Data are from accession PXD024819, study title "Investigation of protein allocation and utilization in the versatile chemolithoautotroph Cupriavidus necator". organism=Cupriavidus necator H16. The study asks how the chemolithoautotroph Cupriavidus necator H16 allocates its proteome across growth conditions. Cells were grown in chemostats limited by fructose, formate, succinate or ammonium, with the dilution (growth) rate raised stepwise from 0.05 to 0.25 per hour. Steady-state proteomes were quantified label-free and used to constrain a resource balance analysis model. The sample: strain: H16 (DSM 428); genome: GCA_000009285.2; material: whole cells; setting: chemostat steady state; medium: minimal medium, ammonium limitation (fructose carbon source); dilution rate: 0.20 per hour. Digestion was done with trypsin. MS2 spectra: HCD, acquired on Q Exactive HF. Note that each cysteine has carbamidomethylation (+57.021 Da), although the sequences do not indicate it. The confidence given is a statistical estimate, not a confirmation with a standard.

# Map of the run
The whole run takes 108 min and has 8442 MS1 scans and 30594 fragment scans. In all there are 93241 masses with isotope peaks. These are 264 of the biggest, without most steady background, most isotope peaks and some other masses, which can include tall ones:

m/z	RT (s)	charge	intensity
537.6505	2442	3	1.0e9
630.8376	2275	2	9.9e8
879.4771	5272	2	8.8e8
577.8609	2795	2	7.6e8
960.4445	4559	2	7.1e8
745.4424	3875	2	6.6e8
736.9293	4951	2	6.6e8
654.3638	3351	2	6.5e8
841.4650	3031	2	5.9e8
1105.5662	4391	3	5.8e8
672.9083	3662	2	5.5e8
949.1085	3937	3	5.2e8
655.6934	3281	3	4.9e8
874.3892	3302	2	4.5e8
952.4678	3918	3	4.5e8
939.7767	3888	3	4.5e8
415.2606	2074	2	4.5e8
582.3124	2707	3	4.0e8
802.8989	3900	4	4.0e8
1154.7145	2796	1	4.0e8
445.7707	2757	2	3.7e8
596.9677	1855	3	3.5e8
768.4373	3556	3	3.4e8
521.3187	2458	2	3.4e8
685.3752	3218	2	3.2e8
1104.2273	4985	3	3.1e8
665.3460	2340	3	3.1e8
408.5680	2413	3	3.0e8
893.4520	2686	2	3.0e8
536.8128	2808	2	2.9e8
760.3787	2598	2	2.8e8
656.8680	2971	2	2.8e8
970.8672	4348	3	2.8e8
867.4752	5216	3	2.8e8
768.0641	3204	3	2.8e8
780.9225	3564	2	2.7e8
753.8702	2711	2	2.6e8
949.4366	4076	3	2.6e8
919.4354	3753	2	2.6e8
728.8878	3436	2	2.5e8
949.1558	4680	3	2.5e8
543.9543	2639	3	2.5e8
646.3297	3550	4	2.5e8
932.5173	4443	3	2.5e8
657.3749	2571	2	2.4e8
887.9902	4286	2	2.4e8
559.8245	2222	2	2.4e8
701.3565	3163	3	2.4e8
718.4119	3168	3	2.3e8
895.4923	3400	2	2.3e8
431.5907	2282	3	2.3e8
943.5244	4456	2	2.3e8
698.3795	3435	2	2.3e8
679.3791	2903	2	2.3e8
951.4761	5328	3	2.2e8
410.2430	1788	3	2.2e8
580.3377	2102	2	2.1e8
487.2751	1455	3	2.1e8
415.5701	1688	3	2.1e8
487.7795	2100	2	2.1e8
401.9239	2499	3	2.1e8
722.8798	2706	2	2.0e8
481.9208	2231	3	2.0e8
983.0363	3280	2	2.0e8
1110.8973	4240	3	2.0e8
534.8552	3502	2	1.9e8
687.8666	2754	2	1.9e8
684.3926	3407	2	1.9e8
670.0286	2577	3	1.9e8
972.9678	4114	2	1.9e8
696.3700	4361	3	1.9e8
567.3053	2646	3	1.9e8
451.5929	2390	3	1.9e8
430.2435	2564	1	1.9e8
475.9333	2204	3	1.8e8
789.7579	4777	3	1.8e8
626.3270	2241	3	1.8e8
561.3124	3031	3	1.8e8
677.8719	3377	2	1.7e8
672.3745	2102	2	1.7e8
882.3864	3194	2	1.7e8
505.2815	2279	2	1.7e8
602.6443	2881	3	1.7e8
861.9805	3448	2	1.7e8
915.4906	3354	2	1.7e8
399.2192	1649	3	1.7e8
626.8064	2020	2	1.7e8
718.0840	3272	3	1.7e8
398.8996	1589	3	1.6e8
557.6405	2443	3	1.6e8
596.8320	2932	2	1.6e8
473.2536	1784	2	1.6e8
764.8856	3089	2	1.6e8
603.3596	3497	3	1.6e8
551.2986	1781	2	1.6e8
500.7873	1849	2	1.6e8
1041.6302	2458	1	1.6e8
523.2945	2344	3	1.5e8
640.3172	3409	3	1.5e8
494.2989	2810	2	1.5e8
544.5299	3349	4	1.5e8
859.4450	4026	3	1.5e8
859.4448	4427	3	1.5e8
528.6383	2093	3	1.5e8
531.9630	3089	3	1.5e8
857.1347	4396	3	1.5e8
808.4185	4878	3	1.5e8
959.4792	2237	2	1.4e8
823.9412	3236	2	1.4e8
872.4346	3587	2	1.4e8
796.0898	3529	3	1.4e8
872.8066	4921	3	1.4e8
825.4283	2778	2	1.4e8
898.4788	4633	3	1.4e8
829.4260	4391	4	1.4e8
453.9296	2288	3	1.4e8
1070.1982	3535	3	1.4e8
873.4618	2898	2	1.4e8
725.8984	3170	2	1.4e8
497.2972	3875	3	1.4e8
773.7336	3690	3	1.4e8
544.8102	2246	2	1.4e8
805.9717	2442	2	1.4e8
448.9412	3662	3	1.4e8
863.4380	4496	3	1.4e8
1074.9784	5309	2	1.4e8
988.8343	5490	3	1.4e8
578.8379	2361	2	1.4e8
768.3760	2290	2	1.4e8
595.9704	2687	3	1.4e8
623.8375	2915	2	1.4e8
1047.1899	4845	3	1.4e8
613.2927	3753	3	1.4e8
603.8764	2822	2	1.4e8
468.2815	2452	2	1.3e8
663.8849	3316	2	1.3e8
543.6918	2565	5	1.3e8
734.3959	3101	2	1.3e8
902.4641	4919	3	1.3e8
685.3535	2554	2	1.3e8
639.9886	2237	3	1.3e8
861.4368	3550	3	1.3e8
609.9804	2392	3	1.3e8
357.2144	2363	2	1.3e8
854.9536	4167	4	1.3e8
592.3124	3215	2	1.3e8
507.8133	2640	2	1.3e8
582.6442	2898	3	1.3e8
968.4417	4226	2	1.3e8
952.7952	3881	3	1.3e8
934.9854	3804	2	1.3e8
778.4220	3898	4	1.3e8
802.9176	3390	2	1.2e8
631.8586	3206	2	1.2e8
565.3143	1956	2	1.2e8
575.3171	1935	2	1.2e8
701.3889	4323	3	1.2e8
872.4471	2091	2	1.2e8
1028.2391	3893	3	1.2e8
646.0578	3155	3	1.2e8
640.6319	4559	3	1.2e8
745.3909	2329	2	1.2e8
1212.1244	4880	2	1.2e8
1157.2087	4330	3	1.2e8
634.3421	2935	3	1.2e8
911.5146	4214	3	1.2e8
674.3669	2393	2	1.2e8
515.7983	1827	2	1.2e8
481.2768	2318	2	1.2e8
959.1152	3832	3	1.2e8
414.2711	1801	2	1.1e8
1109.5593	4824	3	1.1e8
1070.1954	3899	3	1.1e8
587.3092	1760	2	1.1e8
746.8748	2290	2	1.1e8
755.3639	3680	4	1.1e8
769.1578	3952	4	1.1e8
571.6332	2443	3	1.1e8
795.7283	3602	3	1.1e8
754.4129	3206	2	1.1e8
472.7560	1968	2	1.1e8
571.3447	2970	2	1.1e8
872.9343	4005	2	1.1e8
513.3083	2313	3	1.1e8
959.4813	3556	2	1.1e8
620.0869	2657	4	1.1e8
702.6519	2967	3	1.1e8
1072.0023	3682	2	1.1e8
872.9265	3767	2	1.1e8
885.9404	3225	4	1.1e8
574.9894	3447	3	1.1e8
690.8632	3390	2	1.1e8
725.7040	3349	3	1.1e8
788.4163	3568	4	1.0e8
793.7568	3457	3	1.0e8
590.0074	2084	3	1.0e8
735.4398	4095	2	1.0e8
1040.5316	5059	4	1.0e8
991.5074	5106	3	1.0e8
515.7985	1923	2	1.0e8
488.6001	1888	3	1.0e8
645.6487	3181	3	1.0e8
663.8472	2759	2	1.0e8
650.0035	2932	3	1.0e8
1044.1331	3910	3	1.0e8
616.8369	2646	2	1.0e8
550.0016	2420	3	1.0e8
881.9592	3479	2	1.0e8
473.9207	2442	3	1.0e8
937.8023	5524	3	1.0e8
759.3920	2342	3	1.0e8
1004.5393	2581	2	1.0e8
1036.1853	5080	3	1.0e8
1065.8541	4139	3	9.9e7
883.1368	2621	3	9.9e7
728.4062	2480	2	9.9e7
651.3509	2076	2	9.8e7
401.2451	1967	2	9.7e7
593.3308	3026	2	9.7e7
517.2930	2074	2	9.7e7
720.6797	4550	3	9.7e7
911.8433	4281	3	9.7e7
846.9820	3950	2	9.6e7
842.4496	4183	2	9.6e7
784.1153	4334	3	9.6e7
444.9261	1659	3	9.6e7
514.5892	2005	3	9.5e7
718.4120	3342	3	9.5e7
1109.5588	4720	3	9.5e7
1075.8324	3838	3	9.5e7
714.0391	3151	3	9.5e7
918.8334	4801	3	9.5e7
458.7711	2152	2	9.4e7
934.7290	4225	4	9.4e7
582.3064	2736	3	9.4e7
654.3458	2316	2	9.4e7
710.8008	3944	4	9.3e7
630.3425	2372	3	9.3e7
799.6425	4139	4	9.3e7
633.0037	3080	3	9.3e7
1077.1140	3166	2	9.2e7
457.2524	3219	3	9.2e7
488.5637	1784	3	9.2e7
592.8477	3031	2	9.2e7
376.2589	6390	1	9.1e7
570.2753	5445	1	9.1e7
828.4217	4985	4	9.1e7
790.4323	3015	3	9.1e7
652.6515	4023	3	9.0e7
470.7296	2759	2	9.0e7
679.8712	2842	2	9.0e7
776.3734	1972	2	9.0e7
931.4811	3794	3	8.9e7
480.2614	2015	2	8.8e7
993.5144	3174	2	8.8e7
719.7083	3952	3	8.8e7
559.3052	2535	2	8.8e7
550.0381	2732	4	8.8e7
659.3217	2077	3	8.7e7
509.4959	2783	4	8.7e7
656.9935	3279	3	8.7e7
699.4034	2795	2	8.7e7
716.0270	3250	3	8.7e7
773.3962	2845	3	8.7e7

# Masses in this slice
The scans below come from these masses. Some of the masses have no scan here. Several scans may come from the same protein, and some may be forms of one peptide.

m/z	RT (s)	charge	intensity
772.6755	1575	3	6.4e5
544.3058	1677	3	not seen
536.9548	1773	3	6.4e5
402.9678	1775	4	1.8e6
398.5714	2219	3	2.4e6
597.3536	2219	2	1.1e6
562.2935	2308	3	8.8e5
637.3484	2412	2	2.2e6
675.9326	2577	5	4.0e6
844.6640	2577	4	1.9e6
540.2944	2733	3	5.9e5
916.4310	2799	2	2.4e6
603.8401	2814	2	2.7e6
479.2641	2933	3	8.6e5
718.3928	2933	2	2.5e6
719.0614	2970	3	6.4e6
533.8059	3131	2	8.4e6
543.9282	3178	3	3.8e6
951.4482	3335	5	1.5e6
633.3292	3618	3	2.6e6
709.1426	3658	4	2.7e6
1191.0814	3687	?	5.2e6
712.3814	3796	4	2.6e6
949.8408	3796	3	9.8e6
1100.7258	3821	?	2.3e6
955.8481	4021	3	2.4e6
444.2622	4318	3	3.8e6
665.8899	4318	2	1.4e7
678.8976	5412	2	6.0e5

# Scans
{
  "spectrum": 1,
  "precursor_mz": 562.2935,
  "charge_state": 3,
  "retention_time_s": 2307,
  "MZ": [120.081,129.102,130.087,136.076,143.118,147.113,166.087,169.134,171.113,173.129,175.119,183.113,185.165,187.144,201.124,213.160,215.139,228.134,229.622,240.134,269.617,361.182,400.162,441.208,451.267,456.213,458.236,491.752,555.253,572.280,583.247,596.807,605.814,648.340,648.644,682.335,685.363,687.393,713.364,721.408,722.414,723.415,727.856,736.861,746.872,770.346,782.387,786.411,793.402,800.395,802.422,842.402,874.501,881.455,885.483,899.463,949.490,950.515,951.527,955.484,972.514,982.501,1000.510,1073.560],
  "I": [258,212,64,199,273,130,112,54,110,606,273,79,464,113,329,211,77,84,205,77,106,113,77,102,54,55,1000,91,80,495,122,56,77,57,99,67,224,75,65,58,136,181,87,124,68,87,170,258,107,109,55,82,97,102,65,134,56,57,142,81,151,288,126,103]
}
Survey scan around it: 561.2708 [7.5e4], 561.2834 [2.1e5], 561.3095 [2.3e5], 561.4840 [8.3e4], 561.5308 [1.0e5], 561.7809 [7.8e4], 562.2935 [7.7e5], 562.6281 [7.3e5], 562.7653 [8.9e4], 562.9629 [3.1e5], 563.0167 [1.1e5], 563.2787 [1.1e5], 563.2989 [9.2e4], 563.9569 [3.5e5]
Candidates:
1) VLFDHTSVTLNPGER	high
From: Probable ATP-binding protein YheS (H16_A2104, Q0K9W8)
Marked peaks:
y1 175.12
y3 361.18
y4 458.24
y4 2+ 229.62
y5 572.28
y6 685.36
y7 786.41
y8 885.48
y9 972.51
y10 1073.56
y11 2+ 605.81
y13 2+ 736.86
y14 2+ 793.40
b2 213.16
b6 713.36
b7 800.40
b8 899.46
b9 1000.51
y4-NH3 441.21
y5-NH3 555.25
y9-NH3 955.48
y11-H2O 2+ 596.81
y13-H2O 2+ 727.86
b7-H2O 782.39
b8-H2O 881.46
b9-H2O 982.50
b9-H2O 2+ 491.75
b14-H2O 2+ 746.87
a2 185.17
int. VT-CO 173.13
int. VT-H2O 183.11
int. TL-CO 187.14
int. VT 201.12
int. TL 215.14
int. LN 228.13
int. FDH 400.16
imm F 120.08

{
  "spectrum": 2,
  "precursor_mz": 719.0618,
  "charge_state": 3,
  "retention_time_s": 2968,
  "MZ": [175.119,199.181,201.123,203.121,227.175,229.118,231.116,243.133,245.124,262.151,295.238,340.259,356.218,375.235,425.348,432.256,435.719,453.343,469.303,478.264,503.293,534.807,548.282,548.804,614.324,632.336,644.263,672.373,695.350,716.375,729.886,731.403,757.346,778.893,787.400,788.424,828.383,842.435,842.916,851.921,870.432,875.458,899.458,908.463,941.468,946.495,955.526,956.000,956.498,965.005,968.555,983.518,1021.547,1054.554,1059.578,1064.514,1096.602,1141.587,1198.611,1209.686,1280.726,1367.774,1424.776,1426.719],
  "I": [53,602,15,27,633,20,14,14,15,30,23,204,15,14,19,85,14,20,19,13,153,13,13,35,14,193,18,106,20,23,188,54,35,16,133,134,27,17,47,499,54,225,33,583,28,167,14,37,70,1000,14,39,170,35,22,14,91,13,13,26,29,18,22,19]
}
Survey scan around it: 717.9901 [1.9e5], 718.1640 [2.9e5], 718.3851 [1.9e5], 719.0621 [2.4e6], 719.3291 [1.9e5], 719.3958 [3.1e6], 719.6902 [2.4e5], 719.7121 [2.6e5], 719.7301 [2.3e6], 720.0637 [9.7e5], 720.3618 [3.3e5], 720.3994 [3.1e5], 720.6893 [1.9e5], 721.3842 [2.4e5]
Candidates:
1) ILLIEDDRQIASGVEAGLSR	high
From: Response regulator transcription factor (phhR, Q0K5I4)
Marked peaks:
y1 175.12
y2 262.15
y3 375.24
y4 432.26
y5 503.29
y6 632.34
y7 731.40
y8 788.42
y9 875.46
y10 946.50
y11 1059.58
y13 2+ 672.37
y14 2+ 729.89
y15 2+ 787.40
y16 2+ 851.92
y17 2+ 908.46
y18 2+ 965.01
y19 2+ 1021.55
b2 227.18
b3 340.26
b4 453.34
b9 1096.60
b9 2+ 548.80
b10 1209.69
b11 1280.73
b13 1424.78
y2-NH3 245.12
y6-H2O 614.32
y15-NH3 2+ 778.89
y16-H2O 2+ 842.92
y17-H2O 2+ 899.46
y18-H2O 2+ 956.00
y18-NH3 2+ 956.50
a2 199.18
a4 425.35
int. LS 201.12
int. VE 229.12
int. IE 243.13
int. LIE 356.22
int. LLIE 469.30

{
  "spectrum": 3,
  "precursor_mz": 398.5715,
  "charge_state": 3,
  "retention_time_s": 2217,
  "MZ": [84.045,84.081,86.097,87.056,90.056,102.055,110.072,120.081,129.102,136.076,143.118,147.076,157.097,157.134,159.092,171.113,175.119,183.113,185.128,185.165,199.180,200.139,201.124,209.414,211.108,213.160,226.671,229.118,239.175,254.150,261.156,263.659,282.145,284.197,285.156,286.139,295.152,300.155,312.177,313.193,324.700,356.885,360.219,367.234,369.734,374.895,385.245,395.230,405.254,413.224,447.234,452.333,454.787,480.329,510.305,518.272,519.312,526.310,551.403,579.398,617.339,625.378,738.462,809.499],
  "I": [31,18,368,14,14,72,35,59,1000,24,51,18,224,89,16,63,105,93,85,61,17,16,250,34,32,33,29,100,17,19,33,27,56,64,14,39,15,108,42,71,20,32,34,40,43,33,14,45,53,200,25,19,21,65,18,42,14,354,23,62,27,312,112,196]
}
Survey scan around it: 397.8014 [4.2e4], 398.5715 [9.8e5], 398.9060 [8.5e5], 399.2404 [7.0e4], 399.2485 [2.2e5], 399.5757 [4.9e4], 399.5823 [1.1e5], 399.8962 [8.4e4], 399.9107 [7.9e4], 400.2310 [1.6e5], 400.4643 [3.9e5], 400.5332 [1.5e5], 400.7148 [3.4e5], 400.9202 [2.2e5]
Candidates:
1) GVEVALVITHR	high
From: Formyl transferase (H16_B1641, Q0K0P8)
Marked peaks:
y1 175.12
y2 312.18
y3 413.22
y4 526.31
y4 2+ 263.66
y5 625.38
y5 2+ 313.19
y6 738.46
y6 2+ 369.73
y7 809.50
y7 2+ 405.25
y8 2+ 454.79
y9 2+ 519.31
b2 157.10
b3 286.14
y2-NH3 295.15
a2 129.10
int. VA-CO 143.12
int. AL-CO 157.13
int. VA 171.11
int. AL 185.13
int. LV-CO 185.17
int. VE-CO 201.12
int. VE-H2O 211.11
int. LV 213.16
int. VE 229.12
int. EVA-H2O 282.15
int. VAL 284.20
int. EVA 300.16
imm E-H2O 84.05
imm L/I 86.10
imm E 102.06
imm H 110.07
Apparently also in the isolation window: LRPIVVAWNK (3+), giving y2 261.16, y3 447.23, b4 480.33, y4 518.27, b5 579.40, y5 617.34

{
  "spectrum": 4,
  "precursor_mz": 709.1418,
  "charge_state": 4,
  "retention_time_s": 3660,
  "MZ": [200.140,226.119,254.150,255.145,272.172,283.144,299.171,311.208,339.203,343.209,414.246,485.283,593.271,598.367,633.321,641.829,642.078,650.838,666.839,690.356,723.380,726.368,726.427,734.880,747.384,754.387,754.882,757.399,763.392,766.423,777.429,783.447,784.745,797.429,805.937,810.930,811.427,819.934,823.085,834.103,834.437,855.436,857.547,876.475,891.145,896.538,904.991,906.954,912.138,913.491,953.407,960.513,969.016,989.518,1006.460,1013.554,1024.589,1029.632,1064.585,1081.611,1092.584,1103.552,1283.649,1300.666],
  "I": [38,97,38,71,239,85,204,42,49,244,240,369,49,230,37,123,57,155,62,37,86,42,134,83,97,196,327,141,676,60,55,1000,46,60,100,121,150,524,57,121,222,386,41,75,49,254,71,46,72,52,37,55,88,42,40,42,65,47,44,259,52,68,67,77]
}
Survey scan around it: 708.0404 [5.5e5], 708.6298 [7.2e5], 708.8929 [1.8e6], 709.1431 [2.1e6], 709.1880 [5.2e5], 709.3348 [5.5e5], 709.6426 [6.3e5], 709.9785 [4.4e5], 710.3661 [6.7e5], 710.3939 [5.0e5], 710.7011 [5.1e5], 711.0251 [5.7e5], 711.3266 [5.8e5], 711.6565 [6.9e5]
Candidates:
1) QVHADLLHVADTPAGLLGQLGQLAAAPR selected as M+1	high
From: Cytokinin riboside 5'-monophosphate phosphoribohydrolase (H16_A1025, Q0KCV4)
Marked peaks:
y2 272.17
y3 343.21
y4 414.25
y5 485.28
y6 598.37
y7 726.43
y8 783.45
y9 896.54
y10 1024.59
y11 1081.61
b7 777.43
b9 1013.55
b12 1300.67
b12 2+ 650.84
b14 2+ 734.88
b15 2+ 763.39
b16 2+ 819.93
b17 2+ 876.48
b18 2+ 904.99
b19 2+ 969.02
y2-NH3 255.15
y8-NH3 766.42
y11-NH3 1064.59
b12-NH3 1283.65
b12-H2O 2+ 641.83
b13-H2O 2+ 690.36
b14-NH3 2+ 726.37
b15-H2O 2+ 754.39
b15-NH3 2+ 754.88
b16-H2O 2+ 810.93
b16-NH3 2+ 811.43
a2 200.14
int. PAG 226.12
int. LGQ 299.17
int. PAGL 339.20

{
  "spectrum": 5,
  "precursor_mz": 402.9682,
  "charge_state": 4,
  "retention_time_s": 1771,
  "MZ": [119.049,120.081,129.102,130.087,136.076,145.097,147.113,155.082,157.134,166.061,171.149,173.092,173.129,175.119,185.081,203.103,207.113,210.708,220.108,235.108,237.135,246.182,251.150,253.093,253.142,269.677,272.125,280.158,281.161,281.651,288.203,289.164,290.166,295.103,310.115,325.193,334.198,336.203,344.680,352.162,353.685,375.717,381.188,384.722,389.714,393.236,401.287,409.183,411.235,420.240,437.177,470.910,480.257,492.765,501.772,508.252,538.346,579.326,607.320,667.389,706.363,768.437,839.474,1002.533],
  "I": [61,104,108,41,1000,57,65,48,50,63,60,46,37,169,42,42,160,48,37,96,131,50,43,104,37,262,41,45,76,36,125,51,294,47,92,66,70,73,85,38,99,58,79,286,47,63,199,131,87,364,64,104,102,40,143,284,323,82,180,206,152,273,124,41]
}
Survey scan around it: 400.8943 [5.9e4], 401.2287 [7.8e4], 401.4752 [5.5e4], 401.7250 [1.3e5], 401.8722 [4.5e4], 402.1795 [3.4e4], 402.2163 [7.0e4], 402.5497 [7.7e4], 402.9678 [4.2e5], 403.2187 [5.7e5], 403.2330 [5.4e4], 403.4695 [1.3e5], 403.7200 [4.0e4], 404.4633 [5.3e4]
Candidates:
1) VVHDGVYATEHLLR	high
From: Response regulator transcription factor (phhR, Q0K5I4)
Marked peaks:
y1 175.12
y2 288.20
y3 401.29
y4 538.35
y4 2+ 269.68
y5 667.39
y5 2+ 334.20
y6 768.44
y6 2+ 384.72
y7 839.47
y7 2+ 420.24
y8 1002.53
y8 2+ 501.77
y12 3+ 470.91
b3 336.20
b5 508.25
b6 607.32
y5-H2O 2+ 325.19
y6-H2O 2+ 375.72
y7-H2O 2+ 411.24
y8-H2O 2+ 492.77
a2 171.15
a5 480.26
a6 579.33
int. AT-CO 145.10
int. AT-H2O 155.08
int. AT 173.09
int. YA-CO 207.11
int. YA 235.11
int. VH 237.14
int. HL 251.15
int. HD 253.09
int. DGV 272.13
int. HDG 310.12
int. VHD 352.16
int. VHDG 409.18
imm Y 136.08

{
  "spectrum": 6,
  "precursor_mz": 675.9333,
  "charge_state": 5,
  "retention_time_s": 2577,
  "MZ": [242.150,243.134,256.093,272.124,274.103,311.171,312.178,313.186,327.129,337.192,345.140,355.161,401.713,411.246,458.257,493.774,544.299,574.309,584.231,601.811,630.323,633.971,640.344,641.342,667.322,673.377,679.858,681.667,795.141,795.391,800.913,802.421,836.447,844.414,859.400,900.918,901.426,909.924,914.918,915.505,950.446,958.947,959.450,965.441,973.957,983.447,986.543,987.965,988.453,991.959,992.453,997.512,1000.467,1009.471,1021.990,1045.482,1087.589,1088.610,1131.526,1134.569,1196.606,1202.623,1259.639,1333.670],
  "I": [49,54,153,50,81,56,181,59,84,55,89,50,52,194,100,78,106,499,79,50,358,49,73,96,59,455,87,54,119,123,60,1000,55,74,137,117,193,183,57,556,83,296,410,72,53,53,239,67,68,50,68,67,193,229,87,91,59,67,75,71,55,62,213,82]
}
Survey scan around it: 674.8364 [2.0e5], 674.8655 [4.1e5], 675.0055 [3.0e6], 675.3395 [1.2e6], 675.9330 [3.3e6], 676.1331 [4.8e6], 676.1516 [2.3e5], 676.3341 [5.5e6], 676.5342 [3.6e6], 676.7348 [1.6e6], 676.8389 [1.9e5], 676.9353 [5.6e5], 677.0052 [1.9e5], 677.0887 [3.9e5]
Candidates:
1) AQLQDHLATFAHPAGEGGDTVGDTAIEVYVHR	high
From: Response regulator transcription factor (phhR, Q0K5I4)
Marked peaks:
y2 312.18
y3 411.25
y4 574.31
y5 673.38
y5 2+ 337.19
y6 802.42
y6 2+ 401.71
y7 915.51
y7 2+ 458.26
y8 986.54
y8 2+ 493.77
y9 1087.59
y9 2+ 544.30
y10 1202.62
y10 2+ 601.81
y11 1259.64
y11 2+ 630.32
y12 2+ 679.86
y20 2+ 1021.99
y20 3+ 681.67
b3 313.19
b11 1196.61
b12 1333.67
b16 2+ 844.41
b18 2+ 901.43
b19 2+ 958.95
b20 2+ 1009.47
y17-NH3 2+ 900.92
b20-H2O 2+ 1000.47
int. QL 242.15
int. IE 243.13
int. GDT-H2O 256.09
int. VGD 272.12
int. GDT 274.10
int. GDTA 345.14
int. PAGE 355.16
b19 2+ M+1 959.45

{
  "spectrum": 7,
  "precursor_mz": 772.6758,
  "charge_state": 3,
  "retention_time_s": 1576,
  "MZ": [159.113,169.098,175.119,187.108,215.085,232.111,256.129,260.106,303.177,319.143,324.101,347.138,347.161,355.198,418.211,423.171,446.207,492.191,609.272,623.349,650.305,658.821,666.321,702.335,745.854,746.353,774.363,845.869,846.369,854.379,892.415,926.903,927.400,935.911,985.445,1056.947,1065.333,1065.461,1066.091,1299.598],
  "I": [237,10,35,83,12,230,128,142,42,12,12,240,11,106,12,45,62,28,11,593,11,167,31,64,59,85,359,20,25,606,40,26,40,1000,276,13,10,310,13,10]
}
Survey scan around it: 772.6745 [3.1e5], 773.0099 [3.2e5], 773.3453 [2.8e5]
Candidates:
1) SVCVYCGSSPGNRPEYAEGAR	high
From: Cytokinin riboside 5'-monophosphate phosphoribohydrolase (H16_A1025, Q0KCV4)
Marked peaks:
y1 175.12
y3 303.18
y6 666.32
y8 892.42
y12 2+ 658.82
y13 2+ 702.34
y14 2+ 745.85
y15 2+ 774.36
y16 2+ 854.38
y17 2+ 935.91
y18 2+ 985.45
y19 2+ 1065.46
b2 187.11
b3 347.14
b4 446.21
b5 609.27
y12-NH3 1299.60
y12-NH3 2+ 650.31
y16-NH3 2+ 845.87
y17-H2O 2+ 926.90
y17-NH3 2+ 927.40
y19-NH3 2+ 1056.95
b2-H2O 169.10
a2 159.11
a3 319.14
a4 418.21
int. VC-CO 232.11
int. VC 260.11
int. YC 324.10
int. CVY 423.17
y14 2+ M+1 746.35
y16-NH3 2+ M+1 846.37

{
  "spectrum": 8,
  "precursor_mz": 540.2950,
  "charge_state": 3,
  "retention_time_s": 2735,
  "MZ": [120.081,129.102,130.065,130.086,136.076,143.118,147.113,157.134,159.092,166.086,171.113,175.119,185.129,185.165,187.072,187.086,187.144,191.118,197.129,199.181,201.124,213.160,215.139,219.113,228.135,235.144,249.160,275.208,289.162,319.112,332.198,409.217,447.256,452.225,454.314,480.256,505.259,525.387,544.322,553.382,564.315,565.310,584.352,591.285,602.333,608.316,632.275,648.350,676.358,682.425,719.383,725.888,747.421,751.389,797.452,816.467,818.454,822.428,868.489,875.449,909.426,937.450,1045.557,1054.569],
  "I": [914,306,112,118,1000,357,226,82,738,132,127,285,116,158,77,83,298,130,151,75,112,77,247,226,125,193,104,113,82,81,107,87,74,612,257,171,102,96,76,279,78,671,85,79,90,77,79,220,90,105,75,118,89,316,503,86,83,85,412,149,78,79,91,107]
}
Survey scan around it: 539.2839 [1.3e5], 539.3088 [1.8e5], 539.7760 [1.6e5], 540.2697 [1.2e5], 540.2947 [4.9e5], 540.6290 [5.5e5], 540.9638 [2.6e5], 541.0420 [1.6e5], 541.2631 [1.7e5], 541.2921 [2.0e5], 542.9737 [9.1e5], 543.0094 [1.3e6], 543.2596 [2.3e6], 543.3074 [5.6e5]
Candidates:
1) RALLVEDAWLYNR	high
From: Tetratricopeptide repeat protein (H16_A3629, Q0K5N5)
Marked peaks:
y1 175.12
y2 289.16
y3 452.23
y4 565.31
y5 751.39
y6 822.43
y7 937.45
b4 454.31
b5 553.38
b6 682.43
b7 797.45
b8 868.49
b9 1054.57
a5 525.39
int. AL-CO 157.13
int. AL 185.13
int. LV-CO 185.17
int. DA 187.07
int. LV 213.16
imm Y 136.08
imm W 159.09

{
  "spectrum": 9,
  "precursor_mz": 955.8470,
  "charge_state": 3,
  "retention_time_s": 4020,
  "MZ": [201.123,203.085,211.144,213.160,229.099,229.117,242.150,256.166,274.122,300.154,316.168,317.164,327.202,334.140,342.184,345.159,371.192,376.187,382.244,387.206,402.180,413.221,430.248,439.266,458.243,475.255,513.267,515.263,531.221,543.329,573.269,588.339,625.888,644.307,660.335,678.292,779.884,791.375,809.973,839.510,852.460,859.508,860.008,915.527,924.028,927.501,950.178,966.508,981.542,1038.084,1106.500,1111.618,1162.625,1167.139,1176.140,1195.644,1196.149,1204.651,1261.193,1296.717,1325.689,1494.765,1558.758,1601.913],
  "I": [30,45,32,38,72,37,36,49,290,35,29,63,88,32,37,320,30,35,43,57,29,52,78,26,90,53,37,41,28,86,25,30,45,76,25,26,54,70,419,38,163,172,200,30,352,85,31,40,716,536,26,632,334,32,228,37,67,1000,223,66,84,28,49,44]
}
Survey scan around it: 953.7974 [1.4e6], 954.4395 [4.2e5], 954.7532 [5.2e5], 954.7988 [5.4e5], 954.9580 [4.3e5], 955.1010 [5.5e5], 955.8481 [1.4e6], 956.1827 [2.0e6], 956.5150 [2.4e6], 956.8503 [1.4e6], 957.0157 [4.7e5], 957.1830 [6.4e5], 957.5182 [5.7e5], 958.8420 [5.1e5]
Candidates:
1) AAMALGEFIDEVPAAEAALRPVLVQAGR	fairly high
From: Tetratricopeptide repeat protein (H16_A3629, Q0K5N5)
Marked peaks:
y8 839.51
y12 2+ 625.89
y16 2+ 809.97
y17 2+ 859.51
y18 2+ 924.03
y19 2+ 981.54
y20 2+ 1038.08
y21 2+ 1111.62
y22 2+ 1176.14
y23 2+ 1204.65
y24 2+ 1261.19
y25 2+ 1296.72
b3 274.12
b4 345.16
b5 458.24
b6 515.26
b7 644.31
b8 791.38
y16-NH3 1601.91
y22-H2O 2+ 1167.14
y23-H2O 2+ 1195.64
a4 317.16
a5 430.25
precursor-NH3 3+ 950.18
int. ID-CO 201.12
int. AM 203.09
int. VL 213.16
int. ID 229.12
int. ALG 242.15
int. AAL 256.17
int. LGE 300.15
int. MAL 316.17
int. GEF 334.14
int. ALGE 371.19
int. FID 376.19
int. AMAL 387.21
y17 2+ M+1 860.01
y23-H2O 2+ M+1 1196.15

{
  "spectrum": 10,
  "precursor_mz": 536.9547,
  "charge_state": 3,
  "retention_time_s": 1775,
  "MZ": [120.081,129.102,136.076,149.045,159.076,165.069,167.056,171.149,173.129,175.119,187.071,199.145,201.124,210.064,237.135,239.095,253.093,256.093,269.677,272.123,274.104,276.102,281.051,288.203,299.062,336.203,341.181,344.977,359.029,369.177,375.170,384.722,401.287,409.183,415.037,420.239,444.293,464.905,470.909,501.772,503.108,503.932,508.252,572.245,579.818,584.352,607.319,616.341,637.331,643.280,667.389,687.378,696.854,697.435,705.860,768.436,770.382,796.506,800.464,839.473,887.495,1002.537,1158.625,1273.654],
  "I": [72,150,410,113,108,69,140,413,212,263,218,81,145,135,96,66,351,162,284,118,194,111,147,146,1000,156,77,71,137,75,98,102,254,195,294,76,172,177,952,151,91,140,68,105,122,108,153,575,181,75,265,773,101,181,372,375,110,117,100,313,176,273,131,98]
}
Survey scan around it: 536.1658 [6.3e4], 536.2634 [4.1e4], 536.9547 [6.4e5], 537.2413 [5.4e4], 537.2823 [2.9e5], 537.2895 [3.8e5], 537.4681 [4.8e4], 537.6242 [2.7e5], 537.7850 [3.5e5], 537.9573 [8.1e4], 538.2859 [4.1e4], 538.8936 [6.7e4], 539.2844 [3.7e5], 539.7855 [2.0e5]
Same neutral mass as scan 5, at another charge and at about the same time. Shared peaks include that scan's y5, y6, y6 2+, y7, y7 2+, y8, y8 2+ and y12 3+.
Candidates:
1) VVHDGVYATEHLLR	high
From: Response regulator transcription factor (phhR, Q0K5I4)
Marked peaks:
y1 175.12
y2 288.20
y3 401.29
y4 2+ 269.68
y5 667.39
y6 768.44
y6 2+ 384.72
y7 839.47
y7 2+ 420.24
y8 1002.54
y8 2+ 501.77
y10 1158.63
y10 2+ 579.82
y11 1273.65
y11 2+ 637.33
y12 2+ 705.86
y12 3+ 470.91
y13 3+ 503.93
b2 199.15
b3 336.20
b5 508.25
b6 607.32
b7 770.38
y12-H2O 2+ 696.85
a2 171.15
int. DGV 272.12
int. VHDG 409.18
imm Y 136.08
Apparently also in the isolation window: GESLAGDVAVR (2+), giving b2 187.07, b3 274.10, y4 444.29, y6 616.34, y7 687.38, y8 800.46, y9 887.50

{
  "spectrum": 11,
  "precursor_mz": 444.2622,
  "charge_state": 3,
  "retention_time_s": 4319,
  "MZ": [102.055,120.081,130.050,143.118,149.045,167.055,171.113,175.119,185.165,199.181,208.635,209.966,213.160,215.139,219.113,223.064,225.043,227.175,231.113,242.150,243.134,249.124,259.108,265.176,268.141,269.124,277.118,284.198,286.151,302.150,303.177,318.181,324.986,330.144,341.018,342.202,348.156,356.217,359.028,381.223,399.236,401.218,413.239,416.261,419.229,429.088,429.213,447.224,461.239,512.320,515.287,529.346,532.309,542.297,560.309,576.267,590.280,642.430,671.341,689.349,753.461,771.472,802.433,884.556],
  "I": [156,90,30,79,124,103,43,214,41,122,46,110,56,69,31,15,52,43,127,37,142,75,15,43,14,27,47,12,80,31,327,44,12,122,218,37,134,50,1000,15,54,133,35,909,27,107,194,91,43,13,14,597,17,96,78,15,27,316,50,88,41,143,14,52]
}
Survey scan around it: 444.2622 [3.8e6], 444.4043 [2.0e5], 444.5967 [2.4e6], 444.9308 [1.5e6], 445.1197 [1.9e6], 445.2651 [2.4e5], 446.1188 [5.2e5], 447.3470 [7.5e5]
Candidates:
1) EFAVLELLLQR	high
From: Response regulator transcription factor (phhR, Q0K5I4)
Marked peaks:
y1 175.12
y2 303.18
y3 416.26
y3 2+ 208.64
y4 529.35
y4 2+ 265.18
y5 642.43
y6 771.47
y7 884.56
b2 277.12
b3 348.16
b4 447.22
b5 560.31
b6 689.35
b7 802.43
y2-NH3 286.15
y3-NH3 399.24
y4-NH3 512.32
y6-H2O 753.46
b2-H2O 259.11
b3-H2O 330.14
b4-H2O 429.21
b5-H2O 542.30
b6-H2O 671.34
a1 102.06
a2 249.12
a4 419.23
a5 532.31
int. AV-CO 143.12
int. AV 171.11
int. VL-CO 185.17
int. LL-CO 199.18
int. VL 213.16
int. LE-CO 215.14
int. FA 219.11
int. LL 227.18
int. LQ 242.15
int. LE 243.13
int. AVL 284.20
int. FAV 318.18
int. VLE 342.20
int. LEL 356.22
int. AVLE 413.24
imm F 120.08

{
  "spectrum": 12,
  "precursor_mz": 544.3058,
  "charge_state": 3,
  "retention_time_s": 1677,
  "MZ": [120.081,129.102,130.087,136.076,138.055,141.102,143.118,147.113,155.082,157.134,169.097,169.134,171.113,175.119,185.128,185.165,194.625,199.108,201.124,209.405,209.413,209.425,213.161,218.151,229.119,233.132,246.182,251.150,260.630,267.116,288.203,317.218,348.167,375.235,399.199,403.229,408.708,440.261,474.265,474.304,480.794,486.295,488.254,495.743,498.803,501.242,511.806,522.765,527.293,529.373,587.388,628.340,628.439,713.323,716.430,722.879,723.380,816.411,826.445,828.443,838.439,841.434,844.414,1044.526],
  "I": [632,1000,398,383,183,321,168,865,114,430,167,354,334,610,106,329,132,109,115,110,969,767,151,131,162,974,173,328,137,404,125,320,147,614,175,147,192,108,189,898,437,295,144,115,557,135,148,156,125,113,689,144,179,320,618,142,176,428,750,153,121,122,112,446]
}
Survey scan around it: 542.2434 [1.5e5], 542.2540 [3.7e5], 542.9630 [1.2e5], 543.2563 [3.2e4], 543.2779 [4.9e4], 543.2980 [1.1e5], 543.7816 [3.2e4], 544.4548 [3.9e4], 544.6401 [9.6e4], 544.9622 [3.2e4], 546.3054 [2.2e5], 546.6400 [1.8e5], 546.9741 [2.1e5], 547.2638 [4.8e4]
Candidates:
1) KKLEDSDVEIVTVR	high
From: Response regulator transcription factor (phhR, Q0K5I4)
Marked peaks:
y1 175.12
y3 375.24
y4 474.30
y5 587.39
y6 716.43
b2 2+ 129.10
b7 816.41
b7 2+ 408.71
b9 1044.53
b9 2+ 522.77

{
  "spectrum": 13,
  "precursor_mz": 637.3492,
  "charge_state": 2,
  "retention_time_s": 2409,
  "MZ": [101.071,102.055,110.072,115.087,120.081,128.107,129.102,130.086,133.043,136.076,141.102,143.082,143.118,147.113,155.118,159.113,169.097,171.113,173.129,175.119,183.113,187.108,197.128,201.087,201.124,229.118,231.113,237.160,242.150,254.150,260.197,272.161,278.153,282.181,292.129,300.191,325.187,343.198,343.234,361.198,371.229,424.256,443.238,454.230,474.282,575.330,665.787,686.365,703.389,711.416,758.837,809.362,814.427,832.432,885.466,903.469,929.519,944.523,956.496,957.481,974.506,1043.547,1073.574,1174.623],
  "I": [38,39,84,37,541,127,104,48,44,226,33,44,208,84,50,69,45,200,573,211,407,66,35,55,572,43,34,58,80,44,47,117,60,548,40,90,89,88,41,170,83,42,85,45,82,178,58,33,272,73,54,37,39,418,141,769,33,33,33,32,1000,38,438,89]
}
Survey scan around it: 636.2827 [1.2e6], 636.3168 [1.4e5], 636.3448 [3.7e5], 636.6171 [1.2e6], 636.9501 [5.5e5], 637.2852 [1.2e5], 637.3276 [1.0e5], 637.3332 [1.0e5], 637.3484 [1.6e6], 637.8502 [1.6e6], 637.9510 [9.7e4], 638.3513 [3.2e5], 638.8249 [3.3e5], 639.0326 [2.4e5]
Candidates:
1) VTVAAEQTLWR	high
From: Formyl transferase (H16_B1641, Q0K0P8)
Marked peaks:
y1 175.12
y2 361.20
y3 474.28
y4 575.33
y5 703.39
y6 832.43
y7 903.47
y8 974.51
y9 1073.57
y10 1174.62
b2 201.12
b3 300.19
b4 371.23
y5-NH3 686.37
y6-H2O 814.43
y7-H2O 885.47
y7-H2O 2+ 443.24
y8-H2O 956.50
y8-NH3 957.48
b2-H2O 183.11
b3-H2O 282.18
b5-H2O 424.26
a2 173.13
a4 343.23
int. AA-CO 115.09
int. AA 143.08
int. VA-CO 143.12
int. VA 171.11
int. AE 201.09
int. VAA 242.15
int. TVA-H2O 254.15
int. TVA 272.16
int. QTL-H2O 325.19
int. QTL 343.20
imm Q 101.07
imm E 102.06

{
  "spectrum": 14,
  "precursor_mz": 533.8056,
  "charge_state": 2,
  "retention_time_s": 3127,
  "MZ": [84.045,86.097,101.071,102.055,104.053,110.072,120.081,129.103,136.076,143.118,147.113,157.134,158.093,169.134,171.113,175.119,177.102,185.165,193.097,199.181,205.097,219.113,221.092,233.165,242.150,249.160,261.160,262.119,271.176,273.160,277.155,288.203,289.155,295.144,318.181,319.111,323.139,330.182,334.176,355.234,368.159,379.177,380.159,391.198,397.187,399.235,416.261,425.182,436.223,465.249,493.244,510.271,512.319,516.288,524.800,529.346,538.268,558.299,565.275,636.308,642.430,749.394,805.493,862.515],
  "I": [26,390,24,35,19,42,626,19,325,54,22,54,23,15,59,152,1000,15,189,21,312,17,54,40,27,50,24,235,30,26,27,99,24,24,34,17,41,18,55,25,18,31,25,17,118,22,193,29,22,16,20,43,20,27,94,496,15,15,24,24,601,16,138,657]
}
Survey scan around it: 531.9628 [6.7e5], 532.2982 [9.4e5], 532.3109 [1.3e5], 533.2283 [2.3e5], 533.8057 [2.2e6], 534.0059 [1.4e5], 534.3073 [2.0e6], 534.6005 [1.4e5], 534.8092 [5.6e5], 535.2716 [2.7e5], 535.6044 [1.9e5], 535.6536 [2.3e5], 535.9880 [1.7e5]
Candidates:
1) GFGYLLQIR	high
From: Response regulator transcription factor (phhR, Q0K5I4)
Marked peaks:
y1 175.12
y2 288.20
y3 416.26
y4 529.35
y5 642.43
y6 805.49
y7 862.52
b2 205.10
b3 262.12
b4 425.18
b5 538.27
y1-NH3 158.09
y2-NH3 271.18
y3-NH3 399.24
y4-NH3 512.32
a2 177.10
a4 397.19
a5 510.27
precursor-H2O 2+ 524.80
int. GY-CO 193.10
int. GY 221.09
int. LQ 242.15
int. YL-CO 249.16
int. YL 277.16
int. GYL 334.18
int. LLQ 355.23
int. FGY 368.16
imm Q-NH3 84.05
imm L/I 86.10
imm Q 101.07
imm F 120.08
imm Y 136.08

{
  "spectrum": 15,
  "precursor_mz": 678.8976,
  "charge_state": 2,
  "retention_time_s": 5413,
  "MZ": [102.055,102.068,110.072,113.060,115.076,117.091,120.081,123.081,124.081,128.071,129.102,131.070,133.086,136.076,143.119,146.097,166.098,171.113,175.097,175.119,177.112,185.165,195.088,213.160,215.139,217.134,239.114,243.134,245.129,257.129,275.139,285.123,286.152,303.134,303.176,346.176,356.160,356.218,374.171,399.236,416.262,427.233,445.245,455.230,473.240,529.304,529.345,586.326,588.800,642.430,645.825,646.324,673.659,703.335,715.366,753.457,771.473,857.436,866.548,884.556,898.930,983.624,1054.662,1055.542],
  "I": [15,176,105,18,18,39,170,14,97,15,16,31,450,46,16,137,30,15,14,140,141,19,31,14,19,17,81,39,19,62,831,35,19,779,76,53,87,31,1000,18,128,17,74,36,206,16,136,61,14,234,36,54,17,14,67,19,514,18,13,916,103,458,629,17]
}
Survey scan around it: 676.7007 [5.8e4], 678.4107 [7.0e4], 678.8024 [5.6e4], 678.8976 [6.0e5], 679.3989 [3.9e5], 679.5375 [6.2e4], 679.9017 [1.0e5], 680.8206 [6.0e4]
Relative to scan 11, this peptide measures about 26.02 Da heavier. Recurring here: scan 11's y1, y2, y3, y4, y5, y6 and y7. Moved by the same mass: scan 11's b2 to 303.13, b3 to 374.17, b4 to 473.24, b5 to 586.33, b6 to 715.37.
Candidates:
1) [Delta:H(2)C(2)]-EFAVLELLLQR	fairly high
From: Response regulator transcription factor (phhR, Q0K5I4)
Marked peaks:
y1 175.12
y2 303.18
y3 416.26
y4 529.35
y5 642.43
y6 771.47
y7 884.56
y8 983.62
y9 1054.66
b2 303.13
b3 374.17
b4 473.24
b5 586.33
b6 715.37
y2-NH3 286.15
y3-NH3 399.24
y6-H2O 753.46
y7-H2O 866.55
b2-H2O 285.12
b3-H2O 356.16
b4-H2O 455.23
a1 128.07
a2 275.14
a3 346.18
a4 445.25
int. AV-CO 143.12
int. AV 171.11
int. VL-CO 185.17
int. VL 213.16
int. LE-CO 215.14
int. LE 243.13
int. LEL 356.22
imm E 102.06
imm F 120.08

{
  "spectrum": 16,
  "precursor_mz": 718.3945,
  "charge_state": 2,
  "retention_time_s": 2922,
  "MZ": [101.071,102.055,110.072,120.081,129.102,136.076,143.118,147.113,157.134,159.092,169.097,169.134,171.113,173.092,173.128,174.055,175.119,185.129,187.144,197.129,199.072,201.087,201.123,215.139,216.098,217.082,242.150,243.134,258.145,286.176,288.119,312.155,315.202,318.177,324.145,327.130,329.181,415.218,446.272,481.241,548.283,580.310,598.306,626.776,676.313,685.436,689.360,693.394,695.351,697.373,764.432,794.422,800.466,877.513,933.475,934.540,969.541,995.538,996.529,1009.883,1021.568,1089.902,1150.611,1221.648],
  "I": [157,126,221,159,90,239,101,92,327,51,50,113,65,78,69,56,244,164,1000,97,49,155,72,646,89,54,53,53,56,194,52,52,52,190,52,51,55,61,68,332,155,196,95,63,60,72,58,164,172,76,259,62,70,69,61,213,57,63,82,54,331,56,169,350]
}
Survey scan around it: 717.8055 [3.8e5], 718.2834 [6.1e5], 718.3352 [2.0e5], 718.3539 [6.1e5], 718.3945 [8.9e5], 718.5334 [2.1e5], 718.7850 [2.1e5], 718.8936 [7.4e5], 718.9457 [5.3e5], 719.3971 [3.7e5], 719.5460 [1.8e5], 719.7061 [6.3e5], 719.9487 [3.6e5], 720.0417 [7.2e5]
Candidates:
1) TLAESGLALVYGGGK	high
From: Cytokinin riboside 5'-monophosphate phosphoribohydrolase (H16_A1025, Q0KCV4)
Marked peaks:
y1 147.11
y4 318.18
y5 481.24
y6 580.31
y7 693.39
y8 764.43
y9 877.51
y10 934.54
y11 1021.57
y12 1150.61
y13 1221.65
b2 215.14
b3 286.18
b4 415.22
y1-H2O 129.10
b2-H2O 197.13
a2 187.14
int. GL-CO 143.12
int. LA-CO 157.13
int. GL 171.11
int. AE-CO 173.09
int. LA 185.13
int. ES-H2O 199.07
int. AE 201.09
int. ES 217.08
int. GLA 242.15
int. SGL 258.15
int. AES 288.12
int. SGLA 329.18
imm E 102.06
imm Y 136.08

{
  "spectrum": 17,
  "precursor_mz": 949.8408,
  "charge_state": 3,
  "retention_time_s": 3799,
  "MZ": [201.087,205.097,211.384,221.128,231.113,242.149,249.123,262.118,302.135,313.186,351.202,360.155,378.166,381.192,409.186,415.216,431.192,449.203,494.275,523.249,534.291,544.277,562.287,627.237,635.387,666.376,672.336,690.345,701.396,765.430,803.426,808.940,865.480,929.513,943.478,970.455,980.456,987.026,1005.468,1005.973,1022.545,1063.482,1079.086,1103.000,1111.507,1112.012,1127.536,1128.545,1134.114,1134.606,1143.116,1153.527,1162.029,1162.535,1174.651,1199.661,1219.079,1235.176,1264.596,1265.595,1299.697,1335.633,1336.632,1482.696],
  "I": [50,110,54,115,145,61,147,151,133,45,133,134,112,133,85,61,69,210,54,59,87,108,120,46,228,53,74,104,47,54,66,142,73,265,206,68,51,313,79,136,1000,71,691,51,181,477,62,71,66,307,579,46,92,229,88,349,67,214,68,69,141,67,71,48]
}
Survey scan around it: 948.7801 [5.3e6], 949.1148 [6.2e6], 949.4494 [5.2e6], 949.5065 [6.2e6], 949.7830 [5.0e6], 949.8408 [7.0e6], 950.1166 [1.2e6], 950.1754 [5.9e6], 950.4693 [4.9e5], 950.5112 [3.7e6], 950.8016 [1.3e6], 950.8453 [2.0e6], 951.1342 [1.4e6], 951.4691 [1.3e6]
Candidates:
1) FTEALQIADQLSQARPEVVDFVTLR selected as M+1	high
From: Tetratricopeptide repeat protein (H16_A3629, Q0K5N5)
Marked peaks:
y5 635.39
y10 1174.65
y12 2+ 701.40
y13 2+ 765.43
y14 2+ 808.94
y15 2+ 865.48
y16 2+ 929.51
y17 2+ 987.03
y18 2+ 1022.55
y19 2+ 1079.09
y20 2+ 1143.12
y21 2+ 1199.66
y22 2+ 1235.18
y23 2+ 1299.70
b2 249.12
b3 378.17
b4 449.20
b5 562.29
b6 690.35
b7 803.43
y20-H2O 2+ 1134.11
y20-NH3 2+ 1134.61
b2-H2O 231.11
b3-H2O 360.16
b4-H2O 431.19
b5-H2O 544.28
b6-H2O 672.34
a2 221.13
a5 534.29
int. EA 201.09
int. LQ 242.15
int. TEA 302.14
int. ALQ 313.19
int. TEAL 415.22

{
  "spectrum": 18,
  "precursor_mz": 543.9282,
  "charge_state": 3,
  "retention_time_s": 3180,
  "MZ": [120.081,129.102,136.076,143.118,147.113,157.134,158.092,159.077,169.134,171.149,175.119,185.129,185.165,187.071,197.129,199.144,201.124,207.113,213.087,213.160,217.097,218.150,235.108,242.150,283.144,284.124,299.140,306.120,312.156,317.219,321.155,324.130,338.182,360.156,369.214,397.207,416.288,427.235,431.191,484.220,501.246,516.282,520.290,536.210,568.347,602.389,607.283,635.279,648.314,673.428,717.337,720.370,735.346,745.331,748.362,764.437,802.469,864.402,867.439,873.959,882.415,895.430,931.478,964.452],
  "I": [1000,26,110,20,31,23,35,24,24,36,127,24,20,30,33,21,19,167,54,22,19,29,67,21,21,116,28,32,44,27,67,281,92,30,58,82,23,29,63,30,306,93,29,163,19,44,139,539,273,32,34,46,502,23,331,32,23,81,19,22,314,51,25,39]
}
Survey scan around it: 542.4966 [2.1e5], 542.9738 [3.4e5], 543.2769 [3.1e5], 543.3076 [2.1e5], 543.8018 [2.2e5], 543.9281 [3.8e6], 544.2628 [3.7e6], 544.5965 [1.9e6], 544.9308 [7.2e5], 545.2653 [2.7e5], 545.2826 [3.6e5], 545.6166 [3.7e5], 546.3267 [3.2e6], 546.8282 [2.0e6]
Candidates:
1) DAHPDVIFSFYYR	high
From: Formyl transferase (H16_B1641, Q0K0P8)
Marked peaks:
y1 175.12
y2 338.18
y3 501.25
y4 648.31
y5 735.35
y6 882.42
b2 187.07
b3 324.13
b5 536.21
b6 635.28
b7 748.36
b8 895.43
y1-NH3 158.09
y2-NH3 321.16
y3-NH3 484.22
y5-H2O 717.34
y6-H2O 864.40
b3-H2O 306.12
b9-H2O 964.45
a2 159.08
a6 607.28
a7 720.37
a8 867.44
int. VI-CO 185.17
int. FS-CO 207.11
int. PD 213.09
int. VI 213.16
int. FS-H2O 217.10
int. FS 235.11
int. PDV 312.16
imm F 120.08
imm Y 136.08

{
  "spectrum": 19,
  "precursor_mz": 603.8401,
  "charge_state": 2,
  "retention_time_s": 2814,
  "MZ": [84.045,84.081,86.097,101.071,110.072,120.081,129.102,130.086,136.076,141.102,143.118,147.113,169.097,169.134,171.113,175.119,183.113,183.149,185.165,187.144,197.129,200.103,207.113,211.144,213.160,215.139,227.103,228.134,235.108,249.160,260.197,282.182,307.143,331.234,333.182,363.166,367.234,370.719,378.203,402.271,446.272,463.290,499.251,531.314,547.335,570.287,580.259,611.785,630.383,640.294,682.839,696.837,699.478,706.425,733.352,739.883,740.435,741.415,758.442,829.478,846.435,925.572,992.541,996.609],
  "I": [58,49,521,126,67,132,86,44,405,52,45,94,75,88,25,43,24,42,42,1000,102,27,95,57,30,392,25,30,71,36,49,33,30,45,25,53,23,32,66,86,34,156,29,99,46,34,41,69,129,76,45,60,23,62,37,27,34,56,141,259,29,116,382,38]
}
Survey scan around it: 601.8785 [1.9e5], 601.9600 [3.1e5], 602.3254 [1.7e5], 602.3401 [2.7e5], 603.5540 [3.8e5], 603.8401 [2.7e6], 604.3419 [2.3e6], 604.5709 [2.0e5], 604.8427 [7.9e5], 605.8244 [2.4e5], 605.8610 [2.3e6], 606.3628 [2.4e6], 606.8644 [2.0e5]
Candidates:
1) TLYAQVEAALK	high
From: Tetratricopeptide repeat protein (H16_A3629, Q0K5N5)
Marked peaks:
y1 147.11
y2 260.20
y3 331.23
y4 402.27
y5 531.31
y6 630.38
y7 758.44
y8 829.48
y9 992.54
b2 215.14
b3 378.20
y1-H2O 129.10
y1-NH3 130.09
y7-H2O 740.44
y7-NH3 741.42
y7-H2O 2+ 370.72
b2-H2O 197.13
a2 187.14
int. AQ 200.10
int. YA-CO 207.11
int. QV 228.13
int. YA 235.11
int. YAQ 363.17
imm E-H2O 84.05
imm K-NH3 84.08
imm L/I 86.10
imm Q 101.07
imm Y 136.08
Apparently also in the isolation window: IPAPELGAVVIK (2+), giving b2 211.14, b3 282.18, y7 699.48, y9 925.57, y10 996.61

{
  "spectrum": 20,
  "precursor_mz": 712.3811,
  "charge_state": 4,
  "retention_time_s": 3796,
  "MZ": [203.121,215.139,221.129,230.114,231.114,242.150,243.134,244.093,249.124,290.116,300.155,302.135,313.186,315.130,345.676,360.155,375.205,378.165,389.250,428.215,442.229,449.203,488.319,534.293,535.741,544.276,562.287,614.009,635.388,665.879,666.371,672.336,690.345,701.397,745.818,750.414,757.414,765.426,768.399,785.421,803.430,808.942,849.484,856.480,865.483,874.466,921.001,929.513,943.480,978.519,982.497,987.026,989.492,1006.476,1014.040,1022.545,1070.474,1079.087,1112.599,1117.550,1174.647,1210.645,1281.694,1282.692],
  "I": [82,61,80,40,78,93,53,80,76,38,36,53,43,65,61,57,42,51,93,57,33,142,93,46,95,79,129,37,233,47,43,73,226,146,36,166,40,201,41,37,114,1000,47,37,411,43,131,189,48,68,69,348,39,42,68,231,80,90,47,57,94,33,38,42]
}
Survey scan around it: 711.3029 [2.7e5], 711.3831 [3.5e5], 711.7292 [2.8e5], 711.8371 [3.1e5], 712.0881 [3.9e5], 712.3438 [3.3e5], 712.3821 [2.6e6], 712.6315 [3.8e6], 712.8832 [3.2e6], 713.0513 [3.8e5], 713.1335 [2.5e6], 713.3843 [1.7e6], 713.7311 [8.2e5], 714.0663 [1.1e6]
Candidates:
1) FTEALQIADQLSQARPEVVDFVTLR	high
From: Tetratricopeptide repeat protein (H16_A3629, Q0K5N5)
Marked peaks:
y3 389.25
y4 488.32
y5 635.39
y6 750.41
y7 849.48
y10 1174.65
y11 2+ 665.88
y12 2+ 701.40
y13 2+ 765.43
y14 2+ 808.94
y15 2+ 865.48
y16 2+ 929.51
y17 2+ 987.03
y18 2+ 1022.55
y19 2+ 1079.09
b2 249.12
b3 378.17
b4 449.20
b5 562.29
b6 690.35
b7 803.43
b8 874.47
b9 989.49
b10 1117.55
y15-H2O 2+ 856.48
y16-NH3 2+ 921.00
y17-NH3 2+ 978.52
y18-NH3 2+ 1014.04
b2-H2O 231.11
b3-H2O 360.16
b5-H2O 544.28
b6-H2O 672.34
b7-H2O 785.42
a2 221.13
a5 534.29
int. TL 215.14
int. LQ 242.15
int. DQ 244.09
int. IAD 300.16
int. TEA 302.14
int. ALQ 313.19
int. ADQ 315.13
int. QIAD 428.22
int. EALQ 442.23

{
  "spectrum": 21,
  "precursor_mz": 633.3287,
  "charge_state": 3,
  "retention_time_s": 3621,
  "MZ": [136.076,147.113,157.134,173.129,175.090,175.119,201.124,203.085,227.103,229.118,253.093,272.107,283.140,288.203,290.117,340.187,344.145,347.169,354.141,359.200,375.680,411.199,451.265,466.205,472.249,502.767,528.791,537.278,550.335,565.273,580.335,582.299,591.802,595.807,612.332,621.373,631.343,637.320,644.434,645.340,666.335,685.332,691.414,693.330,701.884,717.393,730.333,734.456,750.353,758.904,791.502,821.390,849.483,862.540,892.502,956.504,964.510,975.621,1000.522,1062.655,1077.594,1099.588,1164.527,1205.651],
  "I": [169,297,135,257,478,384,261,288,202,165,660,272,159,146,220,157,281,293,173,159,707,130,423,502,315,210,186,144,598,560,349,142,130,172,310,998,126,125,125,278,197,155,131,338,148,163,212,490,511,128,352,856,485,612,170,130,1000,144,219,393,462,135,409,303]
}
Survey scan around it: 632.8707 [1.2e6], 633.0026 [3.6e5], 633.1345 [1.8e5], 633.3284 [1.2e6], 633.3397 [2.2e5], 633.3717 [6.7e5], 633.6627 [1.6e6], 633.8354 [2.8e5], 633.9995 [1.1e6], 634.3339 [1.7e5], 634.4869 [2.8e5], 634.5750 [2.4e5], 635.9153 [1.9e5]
Candidates:
1) HGVGDVQGALDDLAVYLR	high
From: Tetratricopeptide repeat protein (H16_A3629, Q0K5N5)
Marked peaks:
y1 175.12
y2 288.20
y3 451.27
y4 550.34
y5 621.37
y6 734.46
y7 849.48
y8 964.51
y9 1077.59
y11 1205.65
b5 466.21
b6 565.27
b6 2+ 283.14
b7 693.33
b7 2+ 347.17
b8 750.35
b8 2+ 375.68
b9 821.39
b9 2+ 411.20
b12 1164.53
a6 537.28
int. LD-CO 201.12
int. LD 229.12
int. LDD 344.15
imm Y 136.08

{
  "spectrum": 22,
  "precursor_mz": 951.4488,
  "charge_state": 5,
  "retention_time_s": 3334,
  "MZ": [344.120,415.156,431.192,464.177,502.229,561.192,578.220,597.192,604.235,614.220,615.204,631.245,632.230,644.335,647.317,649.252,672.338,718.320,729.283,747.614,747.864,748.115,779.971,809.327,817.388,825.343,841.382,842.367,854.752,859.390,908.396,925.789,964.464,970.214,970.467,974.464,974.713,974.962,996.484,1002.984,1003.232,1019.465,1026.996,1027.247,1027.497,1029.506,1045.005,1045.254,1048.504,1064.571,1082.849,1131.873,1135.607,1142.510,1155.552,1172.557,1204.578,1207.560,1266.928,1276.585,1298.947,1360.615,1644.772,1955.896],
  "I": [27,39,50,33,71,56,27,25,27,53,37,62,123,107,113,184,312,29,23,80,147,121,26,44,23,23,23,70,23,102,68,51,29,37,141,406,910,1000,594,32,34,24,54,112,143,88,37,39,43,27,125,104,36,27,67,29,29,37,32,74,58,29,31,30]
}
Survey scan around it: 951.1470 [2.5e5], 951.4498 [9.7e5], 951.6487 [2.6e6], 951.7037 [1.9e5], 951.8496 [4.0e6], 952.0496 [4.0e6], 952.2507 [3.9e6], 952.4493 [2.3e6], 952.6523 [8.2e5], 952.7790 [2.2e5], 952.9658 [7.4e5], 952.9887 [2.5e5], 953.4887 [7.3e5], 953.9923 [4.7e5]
Candidates: not identified

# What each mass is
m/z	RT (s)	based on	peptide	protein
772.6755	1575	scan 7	SVCVYCGSSPGNRPEYAEGAR	Cytokinin riboside 5'-monophosphate phosphoribohydrolase (Q0KCV4)
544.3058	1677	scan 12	KKLEDSDVEIVTVR	phhR
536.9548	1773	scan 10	VVHDGVYATEHLLR	phhR
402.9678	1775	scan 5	VVHDGVYATEHLLR	phhR
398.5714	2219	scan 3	GVEVALVITHR	Formyl transferase (Q0K0P8)
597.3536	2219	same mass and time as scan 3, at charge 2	GVEVALVITHR	Formyl transferase (Q0K0P8)
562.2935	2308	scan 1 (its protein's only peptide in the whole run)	VLFDHTSVTLNPGER	Probable ATP-binding protein YheS (Q0K9W8) (rests on one peptide)
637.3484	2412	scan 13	VTVAAEQTLWR	Formyl transferase (Q0K0P8)
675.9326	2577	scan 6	AQLQDHLATFAHPAGEGGDTVGDTAIEVYVHR	phhR
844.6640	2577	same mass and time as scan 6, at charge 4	AQLQDHLATFAHPAGEGGDTVGDTAIEVYVHR	phhR
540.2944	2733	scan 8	RALLVEDAWLYNR	Tetratricopeptide repeat protein (Q0K5N5)
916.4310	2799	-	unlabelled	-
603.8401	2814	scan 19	TLYAQVEAALK	Tetratricopeptide repeat protein (Q0K5N5)
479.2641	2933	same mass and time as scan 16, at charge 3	TLAESGLALVYGGGK	Cytokinin riboside 5'-monophosphate phosphoribohydrolase (Q0KCV4)
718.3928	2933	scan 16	TLAESGLALVYGGGK	Cytokinin riboside 5'-monophosphate phosphoribohydrolase (Q0KCV4)
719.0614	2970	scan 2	ILLIEDDRQIASGVEAGLSR	phhR
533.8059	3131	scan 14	GFGYLLQIR	phhR
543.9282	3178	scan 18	DAHPDVIFSFYYR	Formyl transferase (Q0K0P8)
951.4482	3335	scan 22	unlabelled	-
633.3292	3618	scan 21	HGVGDVQGALDDLAVYLR	Tetratricopeptide repeat protein (Q0K5N5)
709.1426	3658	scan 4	QVHADLLHVADTPAGLLGQLGQLAAAPR selected as M+1	Cytokinin riboside 5'-monophosphate phosphoribohydrolase (Q0KCV4)
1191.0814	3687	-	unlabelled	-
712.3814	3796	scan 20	FTEALQIADQLSQARPEVVDFVTLR	Tetratricopeptide repeat protein (Q0K5N5)
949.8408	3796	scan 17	FTEALQIADQLSQARPEVVDFVTLR selected as M+1	Tetratricopeptide repeat protein (Q0K5N5)
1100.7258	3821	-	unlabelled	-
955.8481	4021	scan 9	AAMALGEFIDEVPAAEAALRPVLVQAGR	Tetratricopeptide repeat protein (Q0K5N5)
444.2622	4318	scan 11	EFAVLELLLQR	phhR
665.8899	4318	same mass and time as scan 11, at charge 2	EFAVLELLLQR	phhR
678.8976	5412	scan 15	[Delta:H(2)C(2)]-EFAVLELLLQR	phhR

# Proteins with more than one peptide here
- Scans 2, 5, 6, 10, 11, 12, 14 and 15: 6 peptides of Response regulator transcription factor (phhR, Q0K5I4). These scans cover residues 3-22, 29-42, 157-167, 175-206 and 209-231 of its 234 residues.
- Scans 3, 13 and 18: 3 peptides of Formyl transferase (H16_B1641, Q0K0P8). These scans cover residues 23-33, 73-85 and 165-175 of its 313 residues.
- Scans 4, 7 and 16: 3 peptides of Cytokinin riboside 5'-monophosphate phosphoribohydrolase (H16_A1025, Q0KCV4). These scans cover residues 3-23, 28-42 and 157-184 of its 197 residues.
- Scans 8, 9, 17, 19, 20 and 21: 5 peptides of Tetratricopeptide repeat protein (H16_A3629, Q0K5N5). These scans cover residues 20-44, 232-249, 300-327, 515-527 and 633-643 of its 654 residues.